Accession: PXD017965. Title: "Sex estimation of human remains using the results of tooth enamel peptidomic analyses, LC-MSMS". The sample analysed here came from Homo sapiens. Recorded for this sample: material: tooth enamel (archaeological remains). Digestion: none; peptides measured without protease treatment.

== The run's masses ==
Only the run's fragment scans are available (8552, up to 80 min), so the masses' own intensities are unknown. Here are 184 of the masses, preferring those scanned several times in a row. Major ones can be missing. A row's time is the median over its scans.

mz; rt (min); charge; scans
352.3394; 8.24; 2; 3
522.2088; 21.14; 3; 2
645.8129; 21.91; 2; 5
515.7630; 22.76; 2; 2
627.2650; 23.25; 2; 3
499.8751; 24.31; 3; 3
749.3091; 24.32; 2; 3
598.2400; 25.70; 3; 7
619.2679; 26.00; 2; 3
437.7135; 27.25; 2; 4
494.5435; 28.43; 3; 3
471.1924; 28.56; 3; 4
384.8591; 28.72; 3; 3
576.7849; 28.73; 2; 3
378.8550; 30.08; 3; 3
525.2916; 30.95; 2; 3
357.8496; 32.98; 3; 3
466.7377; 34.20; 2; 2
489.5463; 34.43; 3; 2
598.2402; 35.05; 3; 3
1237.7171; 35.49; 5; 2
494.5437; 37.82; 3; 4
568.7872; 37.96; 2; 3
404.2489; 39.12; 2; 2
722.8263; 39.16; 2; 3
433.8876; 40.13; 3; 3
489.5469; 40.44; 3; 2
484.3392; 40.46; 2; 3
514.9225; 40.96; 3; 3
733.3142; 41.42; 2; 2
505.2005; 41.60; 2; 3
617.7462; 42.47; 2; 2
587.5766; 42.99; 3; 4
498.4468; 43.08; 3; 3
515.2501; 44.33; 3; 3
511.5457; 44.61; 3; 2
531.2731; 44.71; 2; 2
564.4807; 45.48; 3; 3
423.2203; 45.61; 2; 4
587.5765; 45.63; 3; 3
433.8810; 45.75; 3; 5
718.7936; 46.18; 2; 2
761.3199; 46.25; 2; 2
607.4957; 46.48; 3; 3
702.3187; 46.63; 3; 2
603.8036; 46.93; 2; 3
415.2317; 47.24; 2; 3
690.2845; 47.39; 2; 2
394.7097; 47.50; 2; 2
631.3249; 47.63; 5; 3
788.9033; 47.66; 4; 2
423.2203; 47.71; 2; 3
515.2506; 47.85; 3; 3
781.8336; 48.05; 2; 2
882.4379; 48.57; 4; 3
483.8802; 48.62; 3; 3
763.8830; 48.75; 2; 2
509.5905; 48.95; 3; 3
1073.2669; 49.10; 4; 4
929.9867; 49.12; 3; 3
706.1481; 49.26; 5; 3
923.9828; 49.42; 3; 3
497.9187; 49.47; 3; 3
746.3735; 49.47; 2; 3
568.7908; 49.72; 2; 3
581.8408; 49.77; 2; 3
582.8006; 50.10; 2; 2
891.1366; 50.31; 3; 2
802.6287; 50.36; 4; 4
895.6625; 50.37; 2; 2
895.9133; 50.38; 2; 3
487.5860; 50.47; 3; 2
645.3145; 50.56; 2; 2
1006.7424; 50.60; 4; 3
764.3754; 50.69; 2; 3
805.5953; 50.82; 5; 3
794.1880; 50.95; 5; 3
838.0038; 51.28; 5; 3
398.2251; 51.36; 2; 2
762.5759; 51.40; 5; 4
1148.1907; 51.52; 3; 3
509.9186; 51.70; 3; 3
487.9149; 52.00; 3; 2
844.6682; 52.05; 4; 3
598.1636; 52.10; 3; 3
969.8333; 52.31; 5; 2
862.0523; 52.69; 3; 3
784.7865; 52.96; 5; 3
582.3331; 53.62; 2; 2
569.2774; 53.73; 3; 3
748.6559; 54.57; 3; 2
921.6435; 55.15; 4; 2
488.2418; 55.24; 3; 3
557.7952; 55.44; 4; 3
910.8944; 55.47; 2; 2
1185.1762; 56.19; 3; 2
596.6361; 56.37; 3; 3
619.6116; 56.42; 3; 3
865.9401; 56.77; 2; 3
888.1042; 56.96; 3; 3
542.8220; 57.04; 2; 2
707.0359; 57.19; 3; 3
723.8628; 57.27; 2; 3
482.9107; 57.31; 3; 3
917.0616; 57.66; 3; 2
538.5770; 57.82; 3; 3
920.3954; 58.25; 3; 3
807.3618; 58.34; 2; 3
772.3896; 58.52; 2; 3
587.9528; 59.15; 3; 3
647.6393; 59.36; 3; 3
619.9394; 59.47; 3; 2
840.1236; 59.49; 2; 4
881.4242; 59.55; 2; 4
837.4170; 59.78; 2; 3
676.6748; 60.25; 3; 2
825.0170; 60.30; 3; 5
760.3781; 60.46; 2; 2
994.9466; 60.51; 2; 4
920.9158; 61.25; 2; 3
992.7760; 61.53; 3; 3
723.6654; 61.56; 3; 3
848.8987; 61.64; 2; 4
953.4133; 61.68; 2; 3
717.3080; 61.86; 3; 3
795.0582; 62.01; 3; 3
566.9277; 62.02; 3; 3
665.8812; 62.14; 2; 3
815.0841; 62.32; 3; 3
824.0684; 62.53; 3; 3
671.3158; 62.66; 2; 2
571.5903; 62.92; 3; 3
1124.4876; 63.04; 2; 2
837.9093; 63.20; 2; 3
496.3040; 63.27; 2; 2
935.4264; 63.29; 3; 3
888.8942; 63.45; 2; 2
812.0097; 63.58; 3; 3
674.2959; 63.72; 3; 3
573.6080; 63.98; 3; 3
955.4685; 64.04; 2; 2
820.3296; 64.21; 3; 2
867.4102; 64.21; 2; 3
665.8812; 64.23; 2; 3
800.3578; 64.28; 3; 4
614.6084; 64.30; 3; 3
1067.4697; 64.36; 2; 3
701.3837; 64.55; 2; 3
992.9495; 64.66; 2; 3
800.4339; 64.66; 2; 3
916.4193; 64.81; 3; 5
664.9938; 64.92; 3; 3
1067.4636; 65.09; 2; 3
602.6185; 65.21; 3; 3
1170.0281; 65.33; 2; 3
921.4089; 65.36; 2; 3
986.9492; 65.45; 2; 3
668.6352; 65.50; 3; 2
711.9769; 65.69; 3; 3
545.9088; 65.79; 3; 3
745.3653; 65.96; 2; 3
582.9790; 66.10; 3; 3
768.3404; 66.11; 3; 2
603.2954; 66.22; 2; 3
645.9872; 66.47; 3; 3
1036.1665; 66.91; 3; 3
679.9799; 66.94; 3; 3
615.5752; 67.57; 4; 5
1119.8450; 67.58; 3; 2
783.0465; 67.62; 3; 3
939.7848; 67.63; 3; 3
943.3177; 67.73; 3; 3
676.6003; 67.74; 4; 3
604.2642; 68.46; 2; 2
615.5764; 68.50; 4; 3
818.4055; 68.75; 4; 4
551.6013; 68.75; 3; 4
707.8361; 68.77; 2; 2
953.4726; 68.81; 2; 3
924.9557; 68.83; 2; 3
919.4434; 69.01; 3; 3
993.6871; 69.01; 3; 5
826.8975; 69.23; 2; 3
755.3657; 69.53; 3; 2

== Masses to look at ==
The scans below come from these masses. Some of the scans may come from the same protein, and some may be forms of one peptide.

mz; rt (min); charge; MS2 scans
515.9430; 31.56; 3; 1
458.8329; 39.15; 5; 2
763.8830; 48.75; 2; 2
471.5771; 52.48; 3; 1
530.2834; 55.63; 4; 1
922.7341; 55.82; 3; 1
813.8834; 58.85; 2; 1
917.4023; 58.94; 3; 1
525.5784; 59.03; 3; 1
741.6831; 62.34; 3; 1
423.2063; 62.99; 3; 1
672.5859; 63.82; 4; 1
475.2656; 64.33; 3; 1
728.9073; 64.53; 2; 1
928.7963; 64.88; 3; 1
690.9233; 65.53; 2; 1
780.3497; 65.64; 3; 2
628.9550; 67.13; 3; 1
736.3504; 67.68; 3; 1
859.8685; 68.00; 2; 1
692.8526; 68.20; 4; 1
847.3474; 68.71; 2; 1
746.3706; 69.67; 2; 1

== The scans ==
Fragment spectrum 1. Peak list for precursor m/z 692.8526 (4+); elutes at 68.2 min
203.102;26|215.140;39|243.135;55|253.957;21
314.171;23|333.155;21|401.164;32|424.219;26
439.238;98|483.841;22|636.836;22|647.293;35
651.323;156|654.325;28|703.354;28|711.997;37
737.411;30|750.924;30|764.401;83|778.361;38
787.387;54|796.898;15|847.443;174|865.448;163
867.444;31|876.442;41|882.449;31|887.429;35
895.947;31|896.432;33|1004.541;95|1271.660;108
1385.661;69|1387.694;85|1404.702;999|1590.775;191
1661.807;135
Match: PPMLPDLTLEAWPSTDKTKREEVD (confidence 99%)
Peak assignments:
int. LT: 215.140
int. LE: 243.135
int. LEA: 314.171
int. PSTD: 401.164
b4: 439.238
y5: 647.293
b6: 651.323
y11++: 654.325
b7: 764.401
y13-NH3++: 787.387
b8-H2O: 847.443
b8: 865.448
y7: 876.442
y15-NH3++: 887.429
y15++: 895.947
y8: 1004.541
y12-NH3: 1387.694
y12: 1404.702
y13: 1590.775
y14: 1661.807

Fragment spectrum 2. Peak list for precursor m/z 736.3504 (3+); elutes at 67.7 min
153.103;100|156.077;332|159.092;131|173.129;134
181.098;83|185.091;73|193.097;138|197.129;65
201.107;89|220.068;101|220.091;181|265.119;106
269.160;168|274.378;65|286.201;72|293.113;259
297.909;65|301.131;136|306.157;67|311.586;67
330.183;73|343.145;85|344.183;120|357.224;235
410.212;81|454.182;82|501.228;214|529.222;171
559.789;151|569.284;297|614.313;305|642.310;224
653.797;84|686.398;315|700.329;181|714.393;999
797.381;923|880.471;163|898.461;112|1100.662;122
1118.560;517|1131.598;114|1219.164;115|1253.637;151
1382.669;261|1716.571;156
Match: SIRPPYPSYGYEPMGGWLH (confidence 99%)
Peak assignments:
y1: 156.077
W immonium: 159.092
a2: 173.129
int. PS: 185.091
int. YE-CO: 265.119
y2: 269.160
int. YE: 293.113
int. GGW: 301.131
int. PMGG: 343.145
b3: 357.224
int. PMGGW: 529.222
b10++: 559.789
y5: 569.284
int. PMGGWL: 642.310
a6: 686.398
y6: 700.329
b6: 714.393
y7: 797.381
b8-H2O: 880.471
b8: 898.461
b10: 1118.560

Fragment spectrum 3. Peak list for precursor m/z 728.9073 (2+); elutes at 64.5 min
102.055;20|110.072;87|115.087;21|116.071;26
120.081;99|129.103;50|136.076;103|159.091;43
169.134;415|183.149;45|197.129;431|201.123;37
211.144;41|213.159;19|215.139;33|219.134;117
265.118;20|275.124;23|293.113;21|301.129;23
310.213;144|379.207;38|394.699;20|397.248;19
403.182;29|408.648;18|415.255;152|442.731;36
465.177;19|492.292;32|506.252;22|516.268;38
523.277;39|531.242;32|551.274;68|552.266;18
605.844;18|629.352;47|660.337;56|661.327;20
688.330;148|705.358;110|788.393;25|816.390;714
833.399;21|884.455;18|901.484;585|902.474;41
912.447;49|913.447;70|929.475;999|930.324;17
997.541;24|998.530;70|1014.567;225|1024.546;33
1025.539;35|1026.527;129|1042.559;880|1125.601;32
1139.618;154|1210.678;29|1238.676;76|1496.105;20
Match: GGWLHHQIIPVLS (confidence 99%)
Peak assignments:
H immonium: 110.072
W immonium: 159.091
int. PV-CO: 169.134
int. IP-CO: 183.149
int. PV: 197.129
y2-H2O: 201.123
int. IP: 211.144
int. VL: 213.159
y2: 219.134
int. HH: 275.124
b3: 301.129
int. IPV: 310.213
int. HQI: 379.207
y4-H2O: 397.248
int. HHQ: 403.182
y4: 415.255
int. HQII: 492.292
int. LHHQ: 516.268
a5: 523.277
b5: 551.274
a6: 660.337
b6: 688.330
a7: 788.393
b7: 816.390
a8: 901.484
b8-NH3: 912.447
b8: 929.475
a9: 1014.567
b9-H2O: 1024.546
b9-NH3: 1025.539
b9: 1042.559
b10: 1139.618
a11: 1210.678
b11: 1238.676

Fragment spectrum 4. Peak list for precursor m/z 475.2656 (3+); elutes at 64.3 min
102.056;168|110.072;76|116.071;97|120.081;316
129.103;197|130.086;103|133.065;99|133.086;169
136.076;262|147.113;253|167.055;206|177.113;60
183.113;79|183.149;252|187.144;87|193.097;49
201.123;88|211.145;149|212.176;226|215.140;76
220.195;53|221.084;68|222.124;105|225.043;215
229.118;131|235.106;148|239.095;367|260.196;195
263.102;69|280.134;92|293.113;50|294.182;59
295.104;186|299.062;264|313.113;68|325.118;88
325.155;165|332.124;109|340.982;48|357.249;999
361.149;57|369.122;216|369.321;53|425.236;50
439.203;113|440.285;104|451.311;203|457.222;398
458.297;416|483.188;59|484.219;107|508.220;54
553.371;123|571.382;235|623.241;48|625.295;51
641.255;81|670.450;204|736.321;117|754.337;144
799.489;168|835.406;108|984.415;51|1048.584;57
Match: INFSYEVLTPLK (confidence 99%)
Peak assignments:
E immonium: 102.056
F immonium: 120.081
y1-H2O: 129.103
y1-NH3: 130.086
Y immonium: 136.076
y1: 147.113
y2: 260.196
y3: 357.249
y4-H2O: 440.285
y4: 458.297
y5-H2O: 553.371
y5: 571.382
b5: 625.295
y6: 670.450
b6: 754.337
y7: 799.489
b7-H2O: 835.406

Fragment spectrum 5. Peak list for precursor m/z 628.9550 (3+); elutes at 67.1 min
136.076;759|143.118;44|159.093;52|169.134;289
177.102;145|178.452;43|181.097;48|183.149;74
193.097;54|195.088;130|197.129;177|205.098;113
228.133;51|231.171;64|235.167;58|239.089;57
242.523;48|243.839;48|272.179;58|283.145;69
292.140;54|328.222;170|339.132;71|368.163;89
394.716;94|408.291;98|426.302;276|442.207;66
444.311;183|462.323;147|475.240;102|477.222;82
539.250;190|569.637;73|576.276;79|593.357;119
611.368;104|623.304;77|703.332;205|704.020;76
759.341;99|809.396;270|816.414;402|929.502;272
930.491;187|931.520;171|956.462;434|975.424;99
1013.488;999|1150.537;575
Match: FGYFGYHGFGGRPPYY (confidence 90%)
Peak assignments:
Y immonium: 136.076
a2: 177.102
int. HG: 195.088
b2: 205.098
b3: 368.163
y4: 539.250
y13++: 759.341
y7: 809.396
y8: 956.462
y9: 1013.488
y10: 1150.537

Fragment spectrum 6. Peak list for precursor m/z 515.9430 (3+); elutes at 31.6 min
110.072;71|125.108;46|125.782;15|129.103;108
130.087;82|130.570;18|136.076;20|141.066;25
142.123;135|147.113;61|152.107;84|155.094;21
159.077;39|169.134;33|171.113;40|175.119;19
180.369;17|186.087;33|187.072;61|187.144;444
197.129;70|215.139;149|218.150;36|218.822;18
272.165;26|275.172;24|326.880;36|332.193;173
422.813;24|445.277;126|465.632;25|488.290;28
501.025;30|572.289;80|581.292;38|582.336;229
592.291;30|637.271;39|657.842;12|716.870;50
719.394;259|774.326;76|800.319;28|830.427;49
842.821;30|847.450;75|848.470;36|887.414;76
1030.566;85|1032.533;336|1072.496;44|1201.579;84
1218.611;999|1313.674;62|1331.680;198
Match: LTIGEGQQHHLGGAK (confidence 99%)
Peak assignments:
H immonium: 110.072
y1-H2O: 129.103
y1-NH3: 130.087
y1: 147.113
int. GE-CO: 159.077
int. IG: 171.113
int. GQ: 186.087
int. GE: 187.072
a2: 187.144
b2-H2O: 197.129
b2: 215.139
y2: 218.150
y3: 275.172
y4: 332.193
y5: 445.277
y11-H2O++: 572.289
y11++: 581.292
y6: 582.336
y14++: 716.870
y7: 719.394
y8-NH3: 830.427
y8: 847.450
y10: 1032.533
y12-NH3: 1201.579
y12: 1218.611
y13-H2O: 1313.674
y13: 1331.680

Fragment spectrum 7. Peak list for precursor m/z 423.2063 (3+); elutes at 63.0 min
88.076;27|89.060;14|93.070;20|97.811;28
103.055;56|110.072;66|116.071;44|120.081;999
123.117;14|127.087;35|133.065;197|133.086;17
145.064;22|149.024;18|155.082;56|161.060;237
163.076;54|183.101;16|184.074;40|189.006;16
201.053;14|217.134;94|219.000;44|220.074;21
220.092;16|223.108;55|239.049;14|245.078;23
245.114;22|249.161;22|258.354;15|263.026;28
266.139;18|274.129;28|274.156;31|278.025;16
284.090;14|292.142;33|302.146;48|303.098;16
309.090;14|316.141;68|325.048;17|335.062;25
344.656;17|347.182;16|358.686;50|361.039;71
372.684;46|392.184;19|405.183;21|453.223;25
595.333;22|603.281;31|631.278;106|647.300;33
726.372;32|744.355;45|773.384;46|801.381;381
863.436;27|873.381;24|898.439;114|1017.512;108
Match: GPHMAHLGPFFG (confidence 99%)
Peak assignments:
H immonium: 110.072
F immonium: 120.081
a2: 127.087
b2: 155.082
y2: 223.108
b3-H2O: 274.129
b3: 292.142
b6++: 316.141
b7++: 372.684
b8-H2O++: 392.184
a6: 603.281
b6: 631.278
b7: 744.355
a8: 773.384
b8: 801.381
b9: 898.439

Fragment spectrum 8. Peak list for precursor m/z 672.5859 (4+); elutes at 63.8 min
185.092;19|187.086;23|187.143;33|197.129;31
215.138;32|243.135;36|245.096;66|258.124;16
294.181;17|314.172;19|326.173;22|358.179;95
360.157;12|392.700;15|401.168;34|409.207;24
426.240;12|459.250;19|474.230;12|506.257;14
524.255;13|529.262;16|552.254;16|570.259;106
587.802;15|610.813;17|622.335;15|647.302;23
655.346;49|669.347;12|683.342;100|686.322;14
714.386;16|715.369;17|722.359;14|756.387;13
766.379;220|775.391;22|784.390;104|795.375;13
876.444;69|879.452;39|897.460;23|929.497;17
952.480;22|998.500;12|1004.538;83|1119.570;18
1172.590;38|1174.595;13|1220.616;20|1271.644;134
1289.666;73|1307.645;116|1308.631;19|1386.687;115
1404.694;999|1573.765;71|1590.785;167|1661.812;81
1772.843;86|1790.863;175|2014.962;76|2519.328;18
Compared with scan 1, the neutral mass is about 81.07 Da lighter. Shared peaks include that scan's y5, y7, y8, y12, y13 and y14. Shifted by that mass: scan 1's b4 to 358.179 (b3 here), b6 to 570.259 (b5 here), b7 to 683.342 (b6 here), b8 to 784.390 (b7 here).
Match: PM[Oxidation]LPDLTLEAWPSTDKTKREEVD (confidence 99%)
Peak assignments:
int. PS: 185.092
int. LT-CO: 187.143
int. LT-H2O: 197.129
int. LT: 215.138
int. LE: 243.135
b2: 245.096
int. AW: 258.124
b3-CH4SO: 294.181
int. LEA: 314.172
int. LPD: 326.173
b3: 358.179
int. PSTD: 401.168
b5-CH4SO: 506.257
int. PSTDK: 529.262
b5-H2O: 552.254
b5: 570.259
y10++: 610.813
y5: 647.302
a6: 655.346
int. PDLTLE: 669.347
b6: 683.342
b7-H2O: 766.379
y6: 775.391
b7: 784.390
y7: 876.444
b8-H2O: 879.452
y16++: 952.480
y8: 1004.538
y9: 1119.570
y10: 1220.616
y11: 1307.645
y12-H2O: 1386.687
y12: 1404.694
y13-NH3: 1573.765
y13: 1590.785
y14: 1661.812
y15-H2O: 1772.843
y15: 1790.863

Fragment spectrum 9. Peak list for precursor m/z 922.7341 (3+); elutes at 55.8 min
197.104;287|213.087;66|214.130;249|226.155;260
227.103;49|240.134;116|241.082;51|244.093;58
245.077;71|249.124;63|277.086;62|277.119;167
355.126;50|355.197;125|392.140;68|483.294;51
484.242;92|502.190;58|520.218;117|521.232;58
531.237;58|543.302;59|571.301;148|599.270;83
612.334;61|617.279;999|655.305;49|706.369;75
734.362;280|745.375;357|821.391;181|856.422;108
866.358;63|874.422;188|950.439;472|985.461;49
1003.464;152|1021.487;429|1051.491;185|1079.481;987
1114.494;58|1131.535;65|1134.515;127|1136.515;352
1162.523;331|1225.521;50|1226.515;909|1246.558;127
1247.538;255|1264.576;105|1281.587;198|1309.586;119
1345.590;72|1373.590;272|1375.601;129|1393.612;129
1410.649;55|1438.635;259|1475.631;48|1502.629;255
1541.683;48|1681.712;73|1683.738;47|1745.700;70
Match: GRPPYYSEEM[Oxidation]FEQDFEKPKEED (confidence 99%)
Peak assignments:
b2-NH3: 197.104
b2: 214.130
int. KP: 226.155
int. QD: 244.093
y2-H2O: 245.077
int. FE-CO: 249.124
int. EM[Oxidation]: 277.086
int. FE: 277.119
int. EKP: 355.197
int. EKPK: 483.294
int. PKEE: 484.242
b9-H2O++: 531.237
a5: 543.302
b5: 571.301
y5-H2O: 599.270
y5: 617.279
a6: 706.369
b6: 734.362
y6: 745.375
b7: 821.391
y7: 874.422
b8: 950.439
y8-H2O: 1003.464
y8: 1021.487
a9: 1051.491
b9: 1079.481
y9: 1136.515
b10-CH4SO: 1162.523
b10: 1226.515
y10-H2O: 1246.558
y10-NH3: 1247.538
y10: 1264.576
b11-CH4SO: 1309.586
a11: 1345.590
b11: 1373.590
y11-H2O: 1375.601
y11: 1393.612
b12-CH4SO: 1438.635
b12: 1502.629
b14-CH4SO: 1681.712
b14: 1745.700

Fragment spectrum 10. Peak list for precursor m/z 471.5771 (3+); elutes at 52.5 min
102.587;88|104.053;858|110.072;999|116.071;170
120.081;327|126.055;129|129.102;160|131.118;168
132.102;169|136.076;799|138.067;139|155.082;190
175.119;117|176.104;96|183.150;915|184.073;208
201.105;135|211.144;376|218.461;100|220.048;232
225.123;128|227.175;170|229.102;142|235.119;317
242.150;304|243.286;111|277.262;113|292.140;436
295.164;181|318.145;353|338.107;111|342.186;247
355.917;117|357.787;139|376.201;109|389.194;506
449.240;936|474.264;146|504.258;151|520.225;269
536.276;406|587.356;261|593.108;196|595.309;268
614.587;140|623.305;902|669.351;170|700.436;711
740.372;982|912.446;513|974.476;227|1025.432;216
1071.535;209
Match: MPLPPHPGHPGYI (confidence 99%)
Peak assignments:
M immonium: 104.053
H immonium: 110.072
y1: 132.102
Y immonium: 136.076
a2: 201.105
b2: 229.102
int. HPG: 292.140
y2: 295.164
int. PGY: 318.145
b3: 342.186
int. PHPG: 389.194
y4: 449.240
y10++: 536.276
int. PPHPGH: 623.305
y7: 740.372
y9: 974.476
y10: 1071.535

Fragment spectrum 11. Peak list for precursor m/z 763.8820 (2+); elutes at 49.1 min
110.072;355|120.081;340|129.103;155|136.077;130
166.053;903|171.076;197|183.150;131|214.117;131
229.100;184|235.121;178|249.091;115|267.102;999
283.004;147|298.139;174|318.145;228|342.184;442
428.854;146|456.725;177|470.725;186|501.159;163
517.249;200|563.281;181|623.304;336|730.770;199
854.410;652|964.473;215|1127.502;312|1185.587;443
Relative to scan 10, the neutral mass is about 114.04 Da heavier. The peaks in common include that scan's b2 and b3. Moved by the same mass: scan 10's y4 to 563.281 (y5 here), y7 to 854.410 (y8 here), y10 to 1185.587 (y11 here).
Match: MPLPPHPGHPGYIN (confidence 90%)
Peak assignments:
H immonium: 110.072
Y immonium: 136.077
b2: 229.100
int. PGY: 318.145
b3: 342.184
y5: 563.281
int. PPHPGH: 623.304
y8: 854.410
b9: 964.473
y11: 1185.587

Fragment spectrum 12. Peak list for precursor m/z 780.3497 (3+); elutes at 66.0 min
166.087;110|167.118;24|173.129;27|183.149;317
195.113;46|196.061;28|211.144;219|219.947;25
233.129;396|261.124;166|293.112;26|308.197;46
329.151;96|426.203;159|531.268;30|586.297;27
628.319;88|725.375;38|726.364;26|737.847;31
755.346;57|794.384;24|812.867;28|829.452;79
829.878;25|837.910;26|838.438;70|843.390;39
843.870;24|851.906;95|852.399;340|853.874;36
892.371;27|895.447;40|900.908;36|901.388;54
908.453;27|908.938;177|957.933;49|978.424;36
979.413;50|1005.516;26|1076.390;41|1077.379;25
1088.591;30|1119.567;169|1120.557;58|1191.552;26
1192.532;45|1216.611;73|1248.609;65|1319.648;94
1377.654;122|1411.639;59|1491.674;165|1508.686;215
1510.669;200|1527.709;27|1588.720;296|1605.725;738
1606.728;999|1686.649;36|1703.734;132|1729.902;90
Match: no peptide assigned

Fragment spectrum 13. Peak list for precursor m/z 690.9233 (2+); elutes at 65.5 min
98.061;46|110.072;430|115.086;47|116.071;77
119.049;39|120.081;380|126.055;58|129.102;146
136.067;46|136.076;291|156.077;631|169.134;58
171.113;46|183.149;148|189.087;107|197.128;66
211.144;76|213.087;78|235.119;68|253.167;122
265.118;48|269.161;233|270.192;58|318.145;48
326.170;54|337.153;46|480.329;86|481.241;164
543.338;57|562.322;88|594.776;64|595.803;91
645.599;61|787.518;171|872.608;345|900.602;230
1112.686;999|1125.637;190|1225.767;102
Match: LRPLPPILPDLH (confidence 99%)
Peak assignments:
H immonium: 110.072
y1: 156.077
int. PL-CO: 183.149
int. PL: 211.144
int. PD: 213.087
b2-NH3: 253.167
y2: 269.161
b2: 270.192
int. LPD: 326.170
b4: 480.329
y4: 481.241
b7: 787.518
a8: 872.608
b8: 900.602
b10: 1112.686
b11: 1225.767

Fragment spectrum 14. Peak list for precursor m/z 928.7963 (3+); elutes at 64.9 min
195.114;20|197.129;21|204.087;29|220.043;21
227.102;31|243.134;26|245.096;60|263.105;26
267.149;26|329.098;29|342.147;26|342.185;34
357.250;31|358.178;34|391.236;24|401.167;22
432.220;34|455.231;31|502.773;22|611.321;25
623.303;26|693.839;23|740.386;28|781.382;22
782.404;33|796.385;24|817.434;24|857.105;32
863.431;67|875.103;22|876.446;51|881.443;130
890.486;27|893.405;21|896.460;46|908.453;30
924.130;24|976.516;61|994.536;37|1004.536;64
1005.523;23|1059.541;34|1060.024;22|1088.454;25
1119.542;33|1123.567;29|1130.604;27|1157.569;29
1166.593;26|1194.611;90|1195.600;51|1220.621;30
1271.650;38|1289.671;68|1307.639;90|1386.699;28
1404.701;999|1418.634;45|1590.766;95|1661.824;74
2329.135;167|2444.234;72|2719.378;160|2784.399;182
Relative to scan 1, the neutral mass is about 15.99 Da heavier. Shared peaks include scan 1's y7, y8, y12, y13 and y14. Shifted by that mass: that scan's b4 to 455.231, b8 to 881.443.
Match: PPM[Oxidation]LPDLTLEAWPSTDKTKREEVD (confidence 99%)
Peak assignments:
b2: 195.114
int. LE: 243.134
int. PM[Oxidation]: 245.096
b3: 342.147
int. PM[Oxidation]L: 358.178
b4-CH4SO: 391.236
int. PSTD: 401.167
b4: 455.231
y8++: 502.773
y12-H2O++: 693.839
b8-H2O: 863.431
y7: 876.446
b8: 881.443
b9-H2O: 976.516
b9: 994.536
y8: 1004.536
y18++: 1059.541
y9: 1119.542
b10: 1123.567
b11-CH4SO: 1130.604
b11: 1194.611
y10: 1220.621
y11: 1307.639
y12-H2O: 1386.699
y12: 1404.701
y13: 1590.766
y14: 1661.824

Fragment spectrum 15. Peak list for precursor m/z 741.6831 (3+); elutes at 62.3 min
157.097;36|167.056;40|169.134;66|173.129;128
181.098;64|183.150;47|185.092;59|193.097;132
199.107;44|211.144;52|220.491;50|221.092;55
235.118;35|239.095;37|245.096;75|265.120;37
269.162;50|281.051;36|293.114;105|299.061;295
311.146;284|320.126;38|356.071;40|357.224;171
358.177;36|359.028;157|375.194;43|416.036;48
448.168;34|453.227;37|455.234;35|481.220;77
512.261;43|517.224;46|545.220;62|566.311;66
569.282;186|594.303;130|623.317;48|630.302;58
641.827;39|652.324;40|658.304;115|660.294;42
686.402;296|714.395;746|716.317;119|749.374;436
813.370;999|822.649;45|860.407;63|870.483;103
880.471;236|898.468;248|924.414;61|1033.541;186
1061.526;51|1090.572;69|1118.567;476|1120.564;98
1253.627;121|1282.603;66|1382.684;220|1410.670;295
Relative to scan 2, this peptide measures about 16.00 Da heavier. Shared peaks include scan 2's b3, b6, b8, b10, y2 and y5. Shifted by that mass: that scan's y6 to 716.317, y7 to 813.370.
Match: SIRPPYPSYGYEPM[Oxidation]GGWLH (confidence 99%)
Peak assignments:
int. PS-CO: 157.097
a2: 173.129
int. PS: 185.092
int. YG-CO: 193.097
int. YG: 221.092
int. PM[Oxidation]: 245.096
int. YE-CO: 265.120
y2: 269.162
int. YE: 293.114
b3: 357.224
int. PPY: 358.177
int. M[Oxidation]GGW: 448.168
y3: 455.234
y4: 512.261
int. PM[Oxidation]GGW: 545.220
y5: 569.282
y6-CH4SO: 652.324
int. PM[Oxidation]GGWL: 658.304
a6: 686.402
b6: 714.395
y6: 716.317
y7-CH4SO: 749.374
y7: 813.370
a8: 870.483
b8-H2O: 880.471
b8: 898.468
y8-H2O: 924.414
a9: 1033.541
b9: 1061.526
a10: 1090.572
b10: 1118.567
b12: 1410.670

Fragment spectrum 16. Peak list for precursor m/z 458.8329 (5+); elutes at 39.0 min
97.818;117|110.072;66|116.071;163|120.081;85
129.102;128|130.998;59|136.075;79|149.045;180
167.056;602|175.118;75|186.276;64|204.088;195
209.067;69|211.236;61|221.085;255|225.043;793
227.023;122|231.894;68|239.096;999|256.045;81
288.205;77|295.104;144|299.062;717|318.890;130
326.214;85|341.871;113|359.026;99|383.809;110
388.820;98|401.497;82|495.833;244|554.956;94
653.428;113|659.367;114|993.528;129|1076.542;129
Match: unassigned

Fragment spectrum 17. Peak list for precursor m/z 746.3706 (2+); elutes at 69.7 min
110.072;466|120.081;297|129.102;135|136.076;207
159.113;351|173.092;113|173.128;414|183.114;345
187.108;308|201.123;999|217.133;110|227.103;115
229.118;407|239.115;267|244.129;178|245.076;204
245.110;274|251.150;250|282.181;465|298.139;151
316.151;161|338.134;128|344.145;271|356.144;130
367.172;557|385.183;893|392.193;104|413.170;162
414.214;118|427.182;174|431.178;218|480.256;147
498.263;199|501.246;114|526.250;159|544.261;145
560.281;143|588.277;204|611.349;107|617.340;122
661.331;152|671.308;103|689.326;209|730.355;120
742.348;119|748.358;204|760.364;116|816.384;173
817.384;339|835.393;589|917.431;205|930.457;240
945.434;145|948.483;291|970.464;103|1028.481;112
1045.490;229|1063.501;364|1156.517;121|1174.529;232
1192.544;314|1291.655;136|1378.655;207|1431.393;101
Match: ISVEDLSSYLHTAG (confidence 99%)
Peak assignments:
H immonium: 110.072
Y immonium: 136.076
int. SV-CO: 159.113
int. TA: 173.092
a2: 173.128
b2-H2O: 183.114
int. SV: 187.108
b2: 201.123
int. VE: 229.118
int. HT: 239.115
int. ED: 245.076
int. LH: 251.150
b3-H2O: 282.181
int. SVE-H2O: 298.139
int. SVE: 316.151
int. SSY: 338.134
int. VED: 344.145
y4-H2O: 367.172
y4: 385.183
int. YLH: 414.214
int. SVED: 431.178
y5-H2O: 480.256
y5: 498.263
int. SYLH: 501.246
b5-H2O: 526.250
b5: 544.261
y6: 661.331
y7-H2O: 730.355
y7: 748.358
y8-H2O: 817.384
y8: 835.393
y9-H2O: 930.457
y9: 948.483
y10-H2O: 1045.490
y10: 1063.501
y11-H2O: 1174.529
y11: 1192.544
y13: 1378.655

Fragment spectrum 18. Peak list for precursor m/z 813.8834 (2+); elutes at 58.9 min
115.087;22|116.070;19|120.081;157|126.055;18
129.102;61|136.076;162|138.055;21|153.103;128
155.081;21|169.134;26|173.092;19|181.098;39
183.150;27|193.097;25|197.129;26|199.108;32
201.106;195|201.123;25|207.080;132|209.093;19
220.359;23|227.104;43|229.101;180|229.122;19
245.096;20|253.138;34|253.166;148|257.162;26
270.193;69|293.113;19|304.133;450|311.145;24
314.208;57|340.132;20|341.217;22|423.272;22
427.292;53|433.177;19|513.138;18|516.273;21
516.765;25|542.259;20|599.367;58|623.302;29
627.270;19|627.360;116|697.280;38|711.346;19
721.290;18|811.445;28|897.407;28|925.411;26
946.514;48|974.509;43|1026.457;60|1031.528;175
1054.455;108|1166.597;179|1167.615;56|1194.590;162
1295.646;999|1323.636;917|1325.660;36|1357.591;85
Match: IRPPYPSYGYEPMG (confidence 99%)
Peak assignments:
Y immonium: 136.076
int. EP-CO: 199.108
int. PM-CO: 201.106
y2: 207.080
int. EP-H2O: 209.093
int. EP: 227.104
int. PM: 229.101
b2-NH3: 253.166
b2: 270.193
int. YE: 293.113
y3: 304.133
y4: 433.177
b9++: 516.273
int. PPYPS: 542.259
a5: 599.367
b5: 627.360
int. PSYGYE: 697.280
b7: 811.445
a8: 946.514
b8: 974.509
b9: 1031.528
a10: 1166.597
b10: 1194.590
a11: 1295.646
b11: 1323.636
y12: 1357.591

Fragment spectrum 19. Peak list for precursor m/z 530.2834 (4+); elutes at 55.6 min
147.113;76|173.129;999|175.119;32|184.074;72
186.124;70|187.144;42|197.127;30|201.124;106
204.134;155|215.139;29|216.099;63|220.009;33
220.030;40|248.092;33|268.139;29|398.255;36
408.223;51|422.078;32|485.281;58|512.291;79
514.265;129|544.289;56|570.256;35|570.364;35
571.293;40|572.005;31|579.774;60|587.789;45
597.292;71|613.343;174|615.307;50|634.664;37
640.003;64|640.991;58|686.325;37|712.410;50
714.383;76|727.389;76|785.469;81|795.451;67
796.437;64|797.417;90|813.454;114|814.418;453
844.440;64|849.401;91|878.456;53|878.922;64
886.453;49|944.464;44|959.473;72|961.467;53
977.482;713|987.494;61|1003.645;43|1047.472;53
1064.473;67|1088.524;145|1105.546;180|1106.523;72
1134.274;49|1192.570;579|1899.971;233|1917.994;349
Match: SLQRLNTLSQYSRYGFGK (confidence 99%)
Peak assignments:
y1: 147.113
a2: 173.129
y2-H2O: 186.124
int. TL-CO: 187.144
int. TL-H2O: 197.127
b2: 201.124
y2: 204.134
int. TL: 215.139
int. NT: 216.099
y4: 408.223
b4: 485.281
int. QRLN: 512.291
y5: 571.293
y10-H2O++: 587.789
y16+++: 640.003
b6: 712.410
y6: 727.389
b7-H2O: 795.451
b7-NH3: 796.437
b7: 813.454
y7: 814.418
y8-H2O: 959.473
y8: 977.482
y9-NH3: 1088.524
y9: 1105.546
y10: 1192.570
y16-H2O: 1899.971
y16: 1917.994

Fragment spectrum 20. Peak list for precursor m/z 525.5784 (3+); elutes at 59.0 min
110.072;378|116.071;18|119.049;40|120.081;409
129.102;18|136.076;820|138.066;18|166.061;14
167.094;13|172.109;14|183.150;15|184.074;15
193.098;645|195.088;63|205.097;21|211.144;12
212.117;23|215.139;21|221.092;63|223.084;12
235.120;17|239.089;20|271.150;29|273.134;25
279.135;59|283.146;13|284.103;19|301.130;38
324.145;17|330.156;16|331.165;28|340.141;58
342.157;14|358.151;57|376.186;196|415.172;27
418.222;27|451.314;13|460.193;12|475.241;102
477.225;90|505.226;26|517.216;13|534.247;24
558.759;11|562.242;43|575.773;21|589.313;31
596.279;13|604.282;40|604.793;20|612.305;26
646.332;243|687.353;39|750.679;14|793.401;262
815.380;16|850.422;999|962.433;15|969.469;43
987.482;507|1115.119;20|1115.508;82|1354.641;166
Match: GYFGYHGFGGRPPY (confidence 99%)
Peak assignments:
H immonium: 110.072
F immonium: 120.081
Y immonium: 136.076
int. HG-CO: 167.094
a2: 193.098
int. HG: 195.088
int. FG: 205.097
b2: 221.092
int. GGR: 271.150
int. YH-CO: 273.134
y2: 279.135
int. YH: 301.130
int. HGF: 342.157
int. GYH: 358.151
y3: 376.186
int. GYHG: 415.172
int. FGGR: 418.222
y10++: 575.773
y5: 589.313
y11++: 604.282
y6: 646.332
y7: 793.401
y8: 850.422
y9: 987.482
y12: 1354.641

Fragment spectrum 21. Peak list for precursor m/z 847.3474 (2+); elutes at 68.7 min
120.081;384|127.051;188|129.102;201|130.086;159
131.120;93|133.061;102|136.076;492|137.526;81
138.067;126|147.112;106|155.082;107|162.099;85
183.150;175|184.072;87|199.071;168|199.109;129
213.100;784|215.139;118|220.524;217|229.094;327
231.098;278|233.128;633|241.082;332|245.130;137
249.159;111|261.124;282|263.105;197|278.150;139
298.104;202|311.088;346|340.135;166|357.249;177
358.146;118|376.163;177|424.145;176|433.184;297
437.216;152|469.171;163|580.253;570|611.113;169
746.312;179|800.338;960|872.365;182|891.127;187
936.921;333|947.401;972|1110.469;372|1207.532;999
Match: EEGGNPYFGYFGYHG (confidence 99%)
Peak assignments:
F immonium: 120.081
Y immonium: 136.076
y2: 213.100
int. GGN: 229.094
a2: 231.098
int. PY-CO: 233.128
b2-H2O: 241.082
int. PY: 261.124
b3-H2O: 298.104
y3: 376.163
y4: 433.184
b5-H2O: 469.171
y5: 580.253
y7: 800.338
y8: 947.401
y9: 1110.469
y10: 1207.532

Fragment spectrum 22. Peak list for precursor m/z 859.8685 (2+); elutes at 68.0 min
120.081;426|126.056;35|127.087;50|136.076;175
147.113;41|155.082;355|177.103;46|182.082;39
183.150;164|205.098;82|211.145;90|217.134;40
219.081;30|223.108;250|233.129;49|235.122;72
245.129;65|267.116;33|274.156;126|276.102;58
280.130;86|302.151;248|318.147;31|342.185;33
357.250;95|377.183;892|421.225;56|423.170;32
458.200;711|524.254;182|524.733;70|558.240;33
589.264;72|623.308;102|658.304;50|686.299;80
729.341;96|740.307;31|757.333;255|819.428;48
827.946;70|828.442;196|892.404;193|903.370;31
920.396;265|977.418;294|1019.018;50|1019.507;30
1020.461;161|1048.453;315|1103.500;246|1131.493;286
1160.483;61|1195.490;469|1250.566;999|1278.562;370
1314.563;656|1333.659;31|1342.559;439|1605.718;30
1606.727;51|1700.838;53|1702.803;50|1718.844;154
Match: GREDPMAYGAM[Oxidation]FPGFG (confidence 99%)
Peak assignments:
F immonium: 120.081
int. PG-CO: 127.087
Y immonium: 136.076
int. PG: 155.082
y2-H2O: 205.098
int. FP-CO: 217.134
int. AM[Oxidation]: 219.081
y2: 223.108
int. FP: 245.129
int. GAM[Oxidation]: 276.102
y3: 280.130
int. FPG: 302.151
y4: 377.183
int. MAYG: 423.170
b4: 458.200
y5: 524.254
b10++: 524.733
a6: 658.304
b6: 686.299
a7: 729.341
b7-NH3: 740.307
b7: 757.333
a8: 892.404
b8-NH3: 903.370
b8: 920.396
b9: 977.418
a10: 1020.461
b10: 1048.453
b11-CH4SO: 1131.493
b11: 1195.490
b12-CH4SO: 1278.562
a12: 1314.563
b12: 1342.559

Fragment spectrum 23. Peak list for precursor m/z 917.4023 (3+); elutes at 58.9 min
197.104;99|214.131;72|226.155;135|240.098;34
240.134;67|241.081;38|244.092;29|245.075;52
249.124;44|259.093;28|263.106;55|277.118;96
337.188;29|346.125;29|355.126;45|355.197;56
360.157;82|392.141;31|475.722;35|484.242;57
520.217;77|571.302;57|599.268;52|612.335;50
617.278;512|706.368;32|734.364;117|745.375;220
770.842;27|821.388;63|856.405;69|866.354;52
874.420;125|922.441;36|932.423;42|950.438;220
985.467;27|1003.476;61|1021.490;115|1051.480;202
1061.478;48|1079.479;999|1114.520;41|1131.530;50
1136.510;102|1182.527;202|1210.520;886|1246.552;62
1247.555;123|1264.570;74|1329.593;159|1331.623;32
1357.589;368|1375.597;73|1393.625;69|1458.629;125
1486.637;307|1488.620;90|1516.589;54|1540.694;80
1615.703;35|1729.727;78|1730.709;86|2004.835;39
Compared with scan 9, the neutral mass is about 16.00 Da lighter. Shared peaks include that scan's b9, y5, y6, y7, y8, y9, y10 and y11. Moved by the same mass: scan 9's b10 to 1210.520, b11 to 1357.589, b12 to 1486.637, b14 to 1729.727.
Match: GRPPYYSEEMFEQDFEKPKEED (confidence 99%)
Peak assignments:
b2-NH3: 197.104
b2: 214.131
int. KP: 226.155
int. EE-H2O: 241.081
int. QD: 244.092
y2-H2O: 245.075
int. FE-CO: 249.124
int. EE: 259.093
int. FE: 277.118
int. EKP-H2O: 337.188
int. SEE: 346.125
int. EKP: 355.197
b8++: 475.722
int. PKEE: 484.242
b5: 571.302
y5-H2O: 599.268
y5: 617.278
a6: 706.368
b6: 734.364
y6: 745.375
y12++: 770.842
b7: 821.388
y7-H2O: 856.405
y7: 874.420
a8: 922.441
b8-H2O: 932.423
b8: 950.438
y8-H2O: 1003.476
y8: 1021.490
a9: 1051.480
b9-H2O: 1061.478
b9: 1079.479
y9: 1136.510
a10: 1182.527
b10: 1210.520
y10-H2O: 1246.552
y10-NH3: 1247.555
y10: 1264.570
a11: 1329.593
b11: 1357.589
y11-H2O: 1375.597
y11: 1393.625
a12: 1458.629
b12: 1486.637
y12: 1540.694
b14: 1729.727

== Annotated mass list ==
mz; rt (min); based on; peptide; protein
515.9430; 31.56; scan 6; LTIGEGQQHHLGGAK; FGG
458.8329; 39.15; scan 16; unassigned; -
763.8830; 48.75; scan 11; MPLPPHPGHPGYIN; AMELX (or a close relative)
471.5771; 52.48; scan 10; MPLPPHPGHPGYI; AMELX (or a close relative)
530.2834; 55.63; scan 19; SLQRLNTLSQYSRYGFGK; AMBN
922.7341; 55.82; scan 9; GRPPYYSEEM[Oxidation]FEQDFEKPKEED; ENAM
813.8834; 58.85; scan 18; IRPPYPSYGYEPMG; AMELX
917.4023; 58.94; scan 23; GRPPYYSEEMFEQDFEKPKEED; ENAM
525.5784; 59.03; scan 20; GYFGYHGFGGRPPY; ENAM
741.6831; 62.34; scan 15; SIRPPYPSYGYEPM[Oxidation]GGWLH; AMELX
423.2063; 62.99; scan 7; GPHMAHLGPFFG; ENAM
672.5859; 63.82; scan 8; PM[Oxidation]LPDLTLEAWPSTDKTKREEVD; AMELX
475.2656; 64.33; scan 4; INFSYEVLTPLK; AMELX
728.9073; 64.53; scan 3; GGWLHHQIIPVLS; AMELX
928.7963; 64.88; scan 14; PPM[Oxidation]LPDLTLEAWPSTDKTKREEVD; AMELX
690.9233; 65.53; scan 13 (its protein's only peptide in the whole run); LRPLPPILPDLH; AMELY (rests on one peptide)
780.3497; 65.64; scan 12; unassigned; -
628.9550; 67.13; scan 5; FGYFGYHGFGGRPPYY; ENAM
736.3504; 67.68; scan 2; SIRPPYPSYGYEPMGGWLH; AMELX
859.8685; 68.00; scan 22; GREDPMAYGAM[Oxidation]FPGFG; AMBN
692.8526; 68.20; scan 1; PPMLPDLTLEAWPSTDKTKREEVD; AMELX
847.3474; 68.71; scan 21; EEGGNPYFGYFGYHG; ENAM
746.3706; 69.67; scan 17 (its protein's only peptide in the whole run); ISVEDLSSYLHTAG; COL17A1 (rests on one peptide)

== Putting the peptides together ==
- Scans 1, 2, 3, 4, 8, 10, 11, 14, 15 and 18: 8 peptides of Amelogenin, X isoform (AMELX, Q99217). These scans cover residues 17-40, 44-70 and 168-191 of its 191 residues. 2 of the peptides could also come from a close relative.
- Scans 5, 7, 9, 20, 21 and 23: 5 peptides of Enamelin (ENAM, Q9NRM1). These scans cover residues 68-79 and 193-231 of its 1142 residues.
- Scans 19 and 22: 2 peptides of Ameloblastin (AMBN, Q9NP70). These scans cover residues 52-69 and 268-283 of its 447 residues.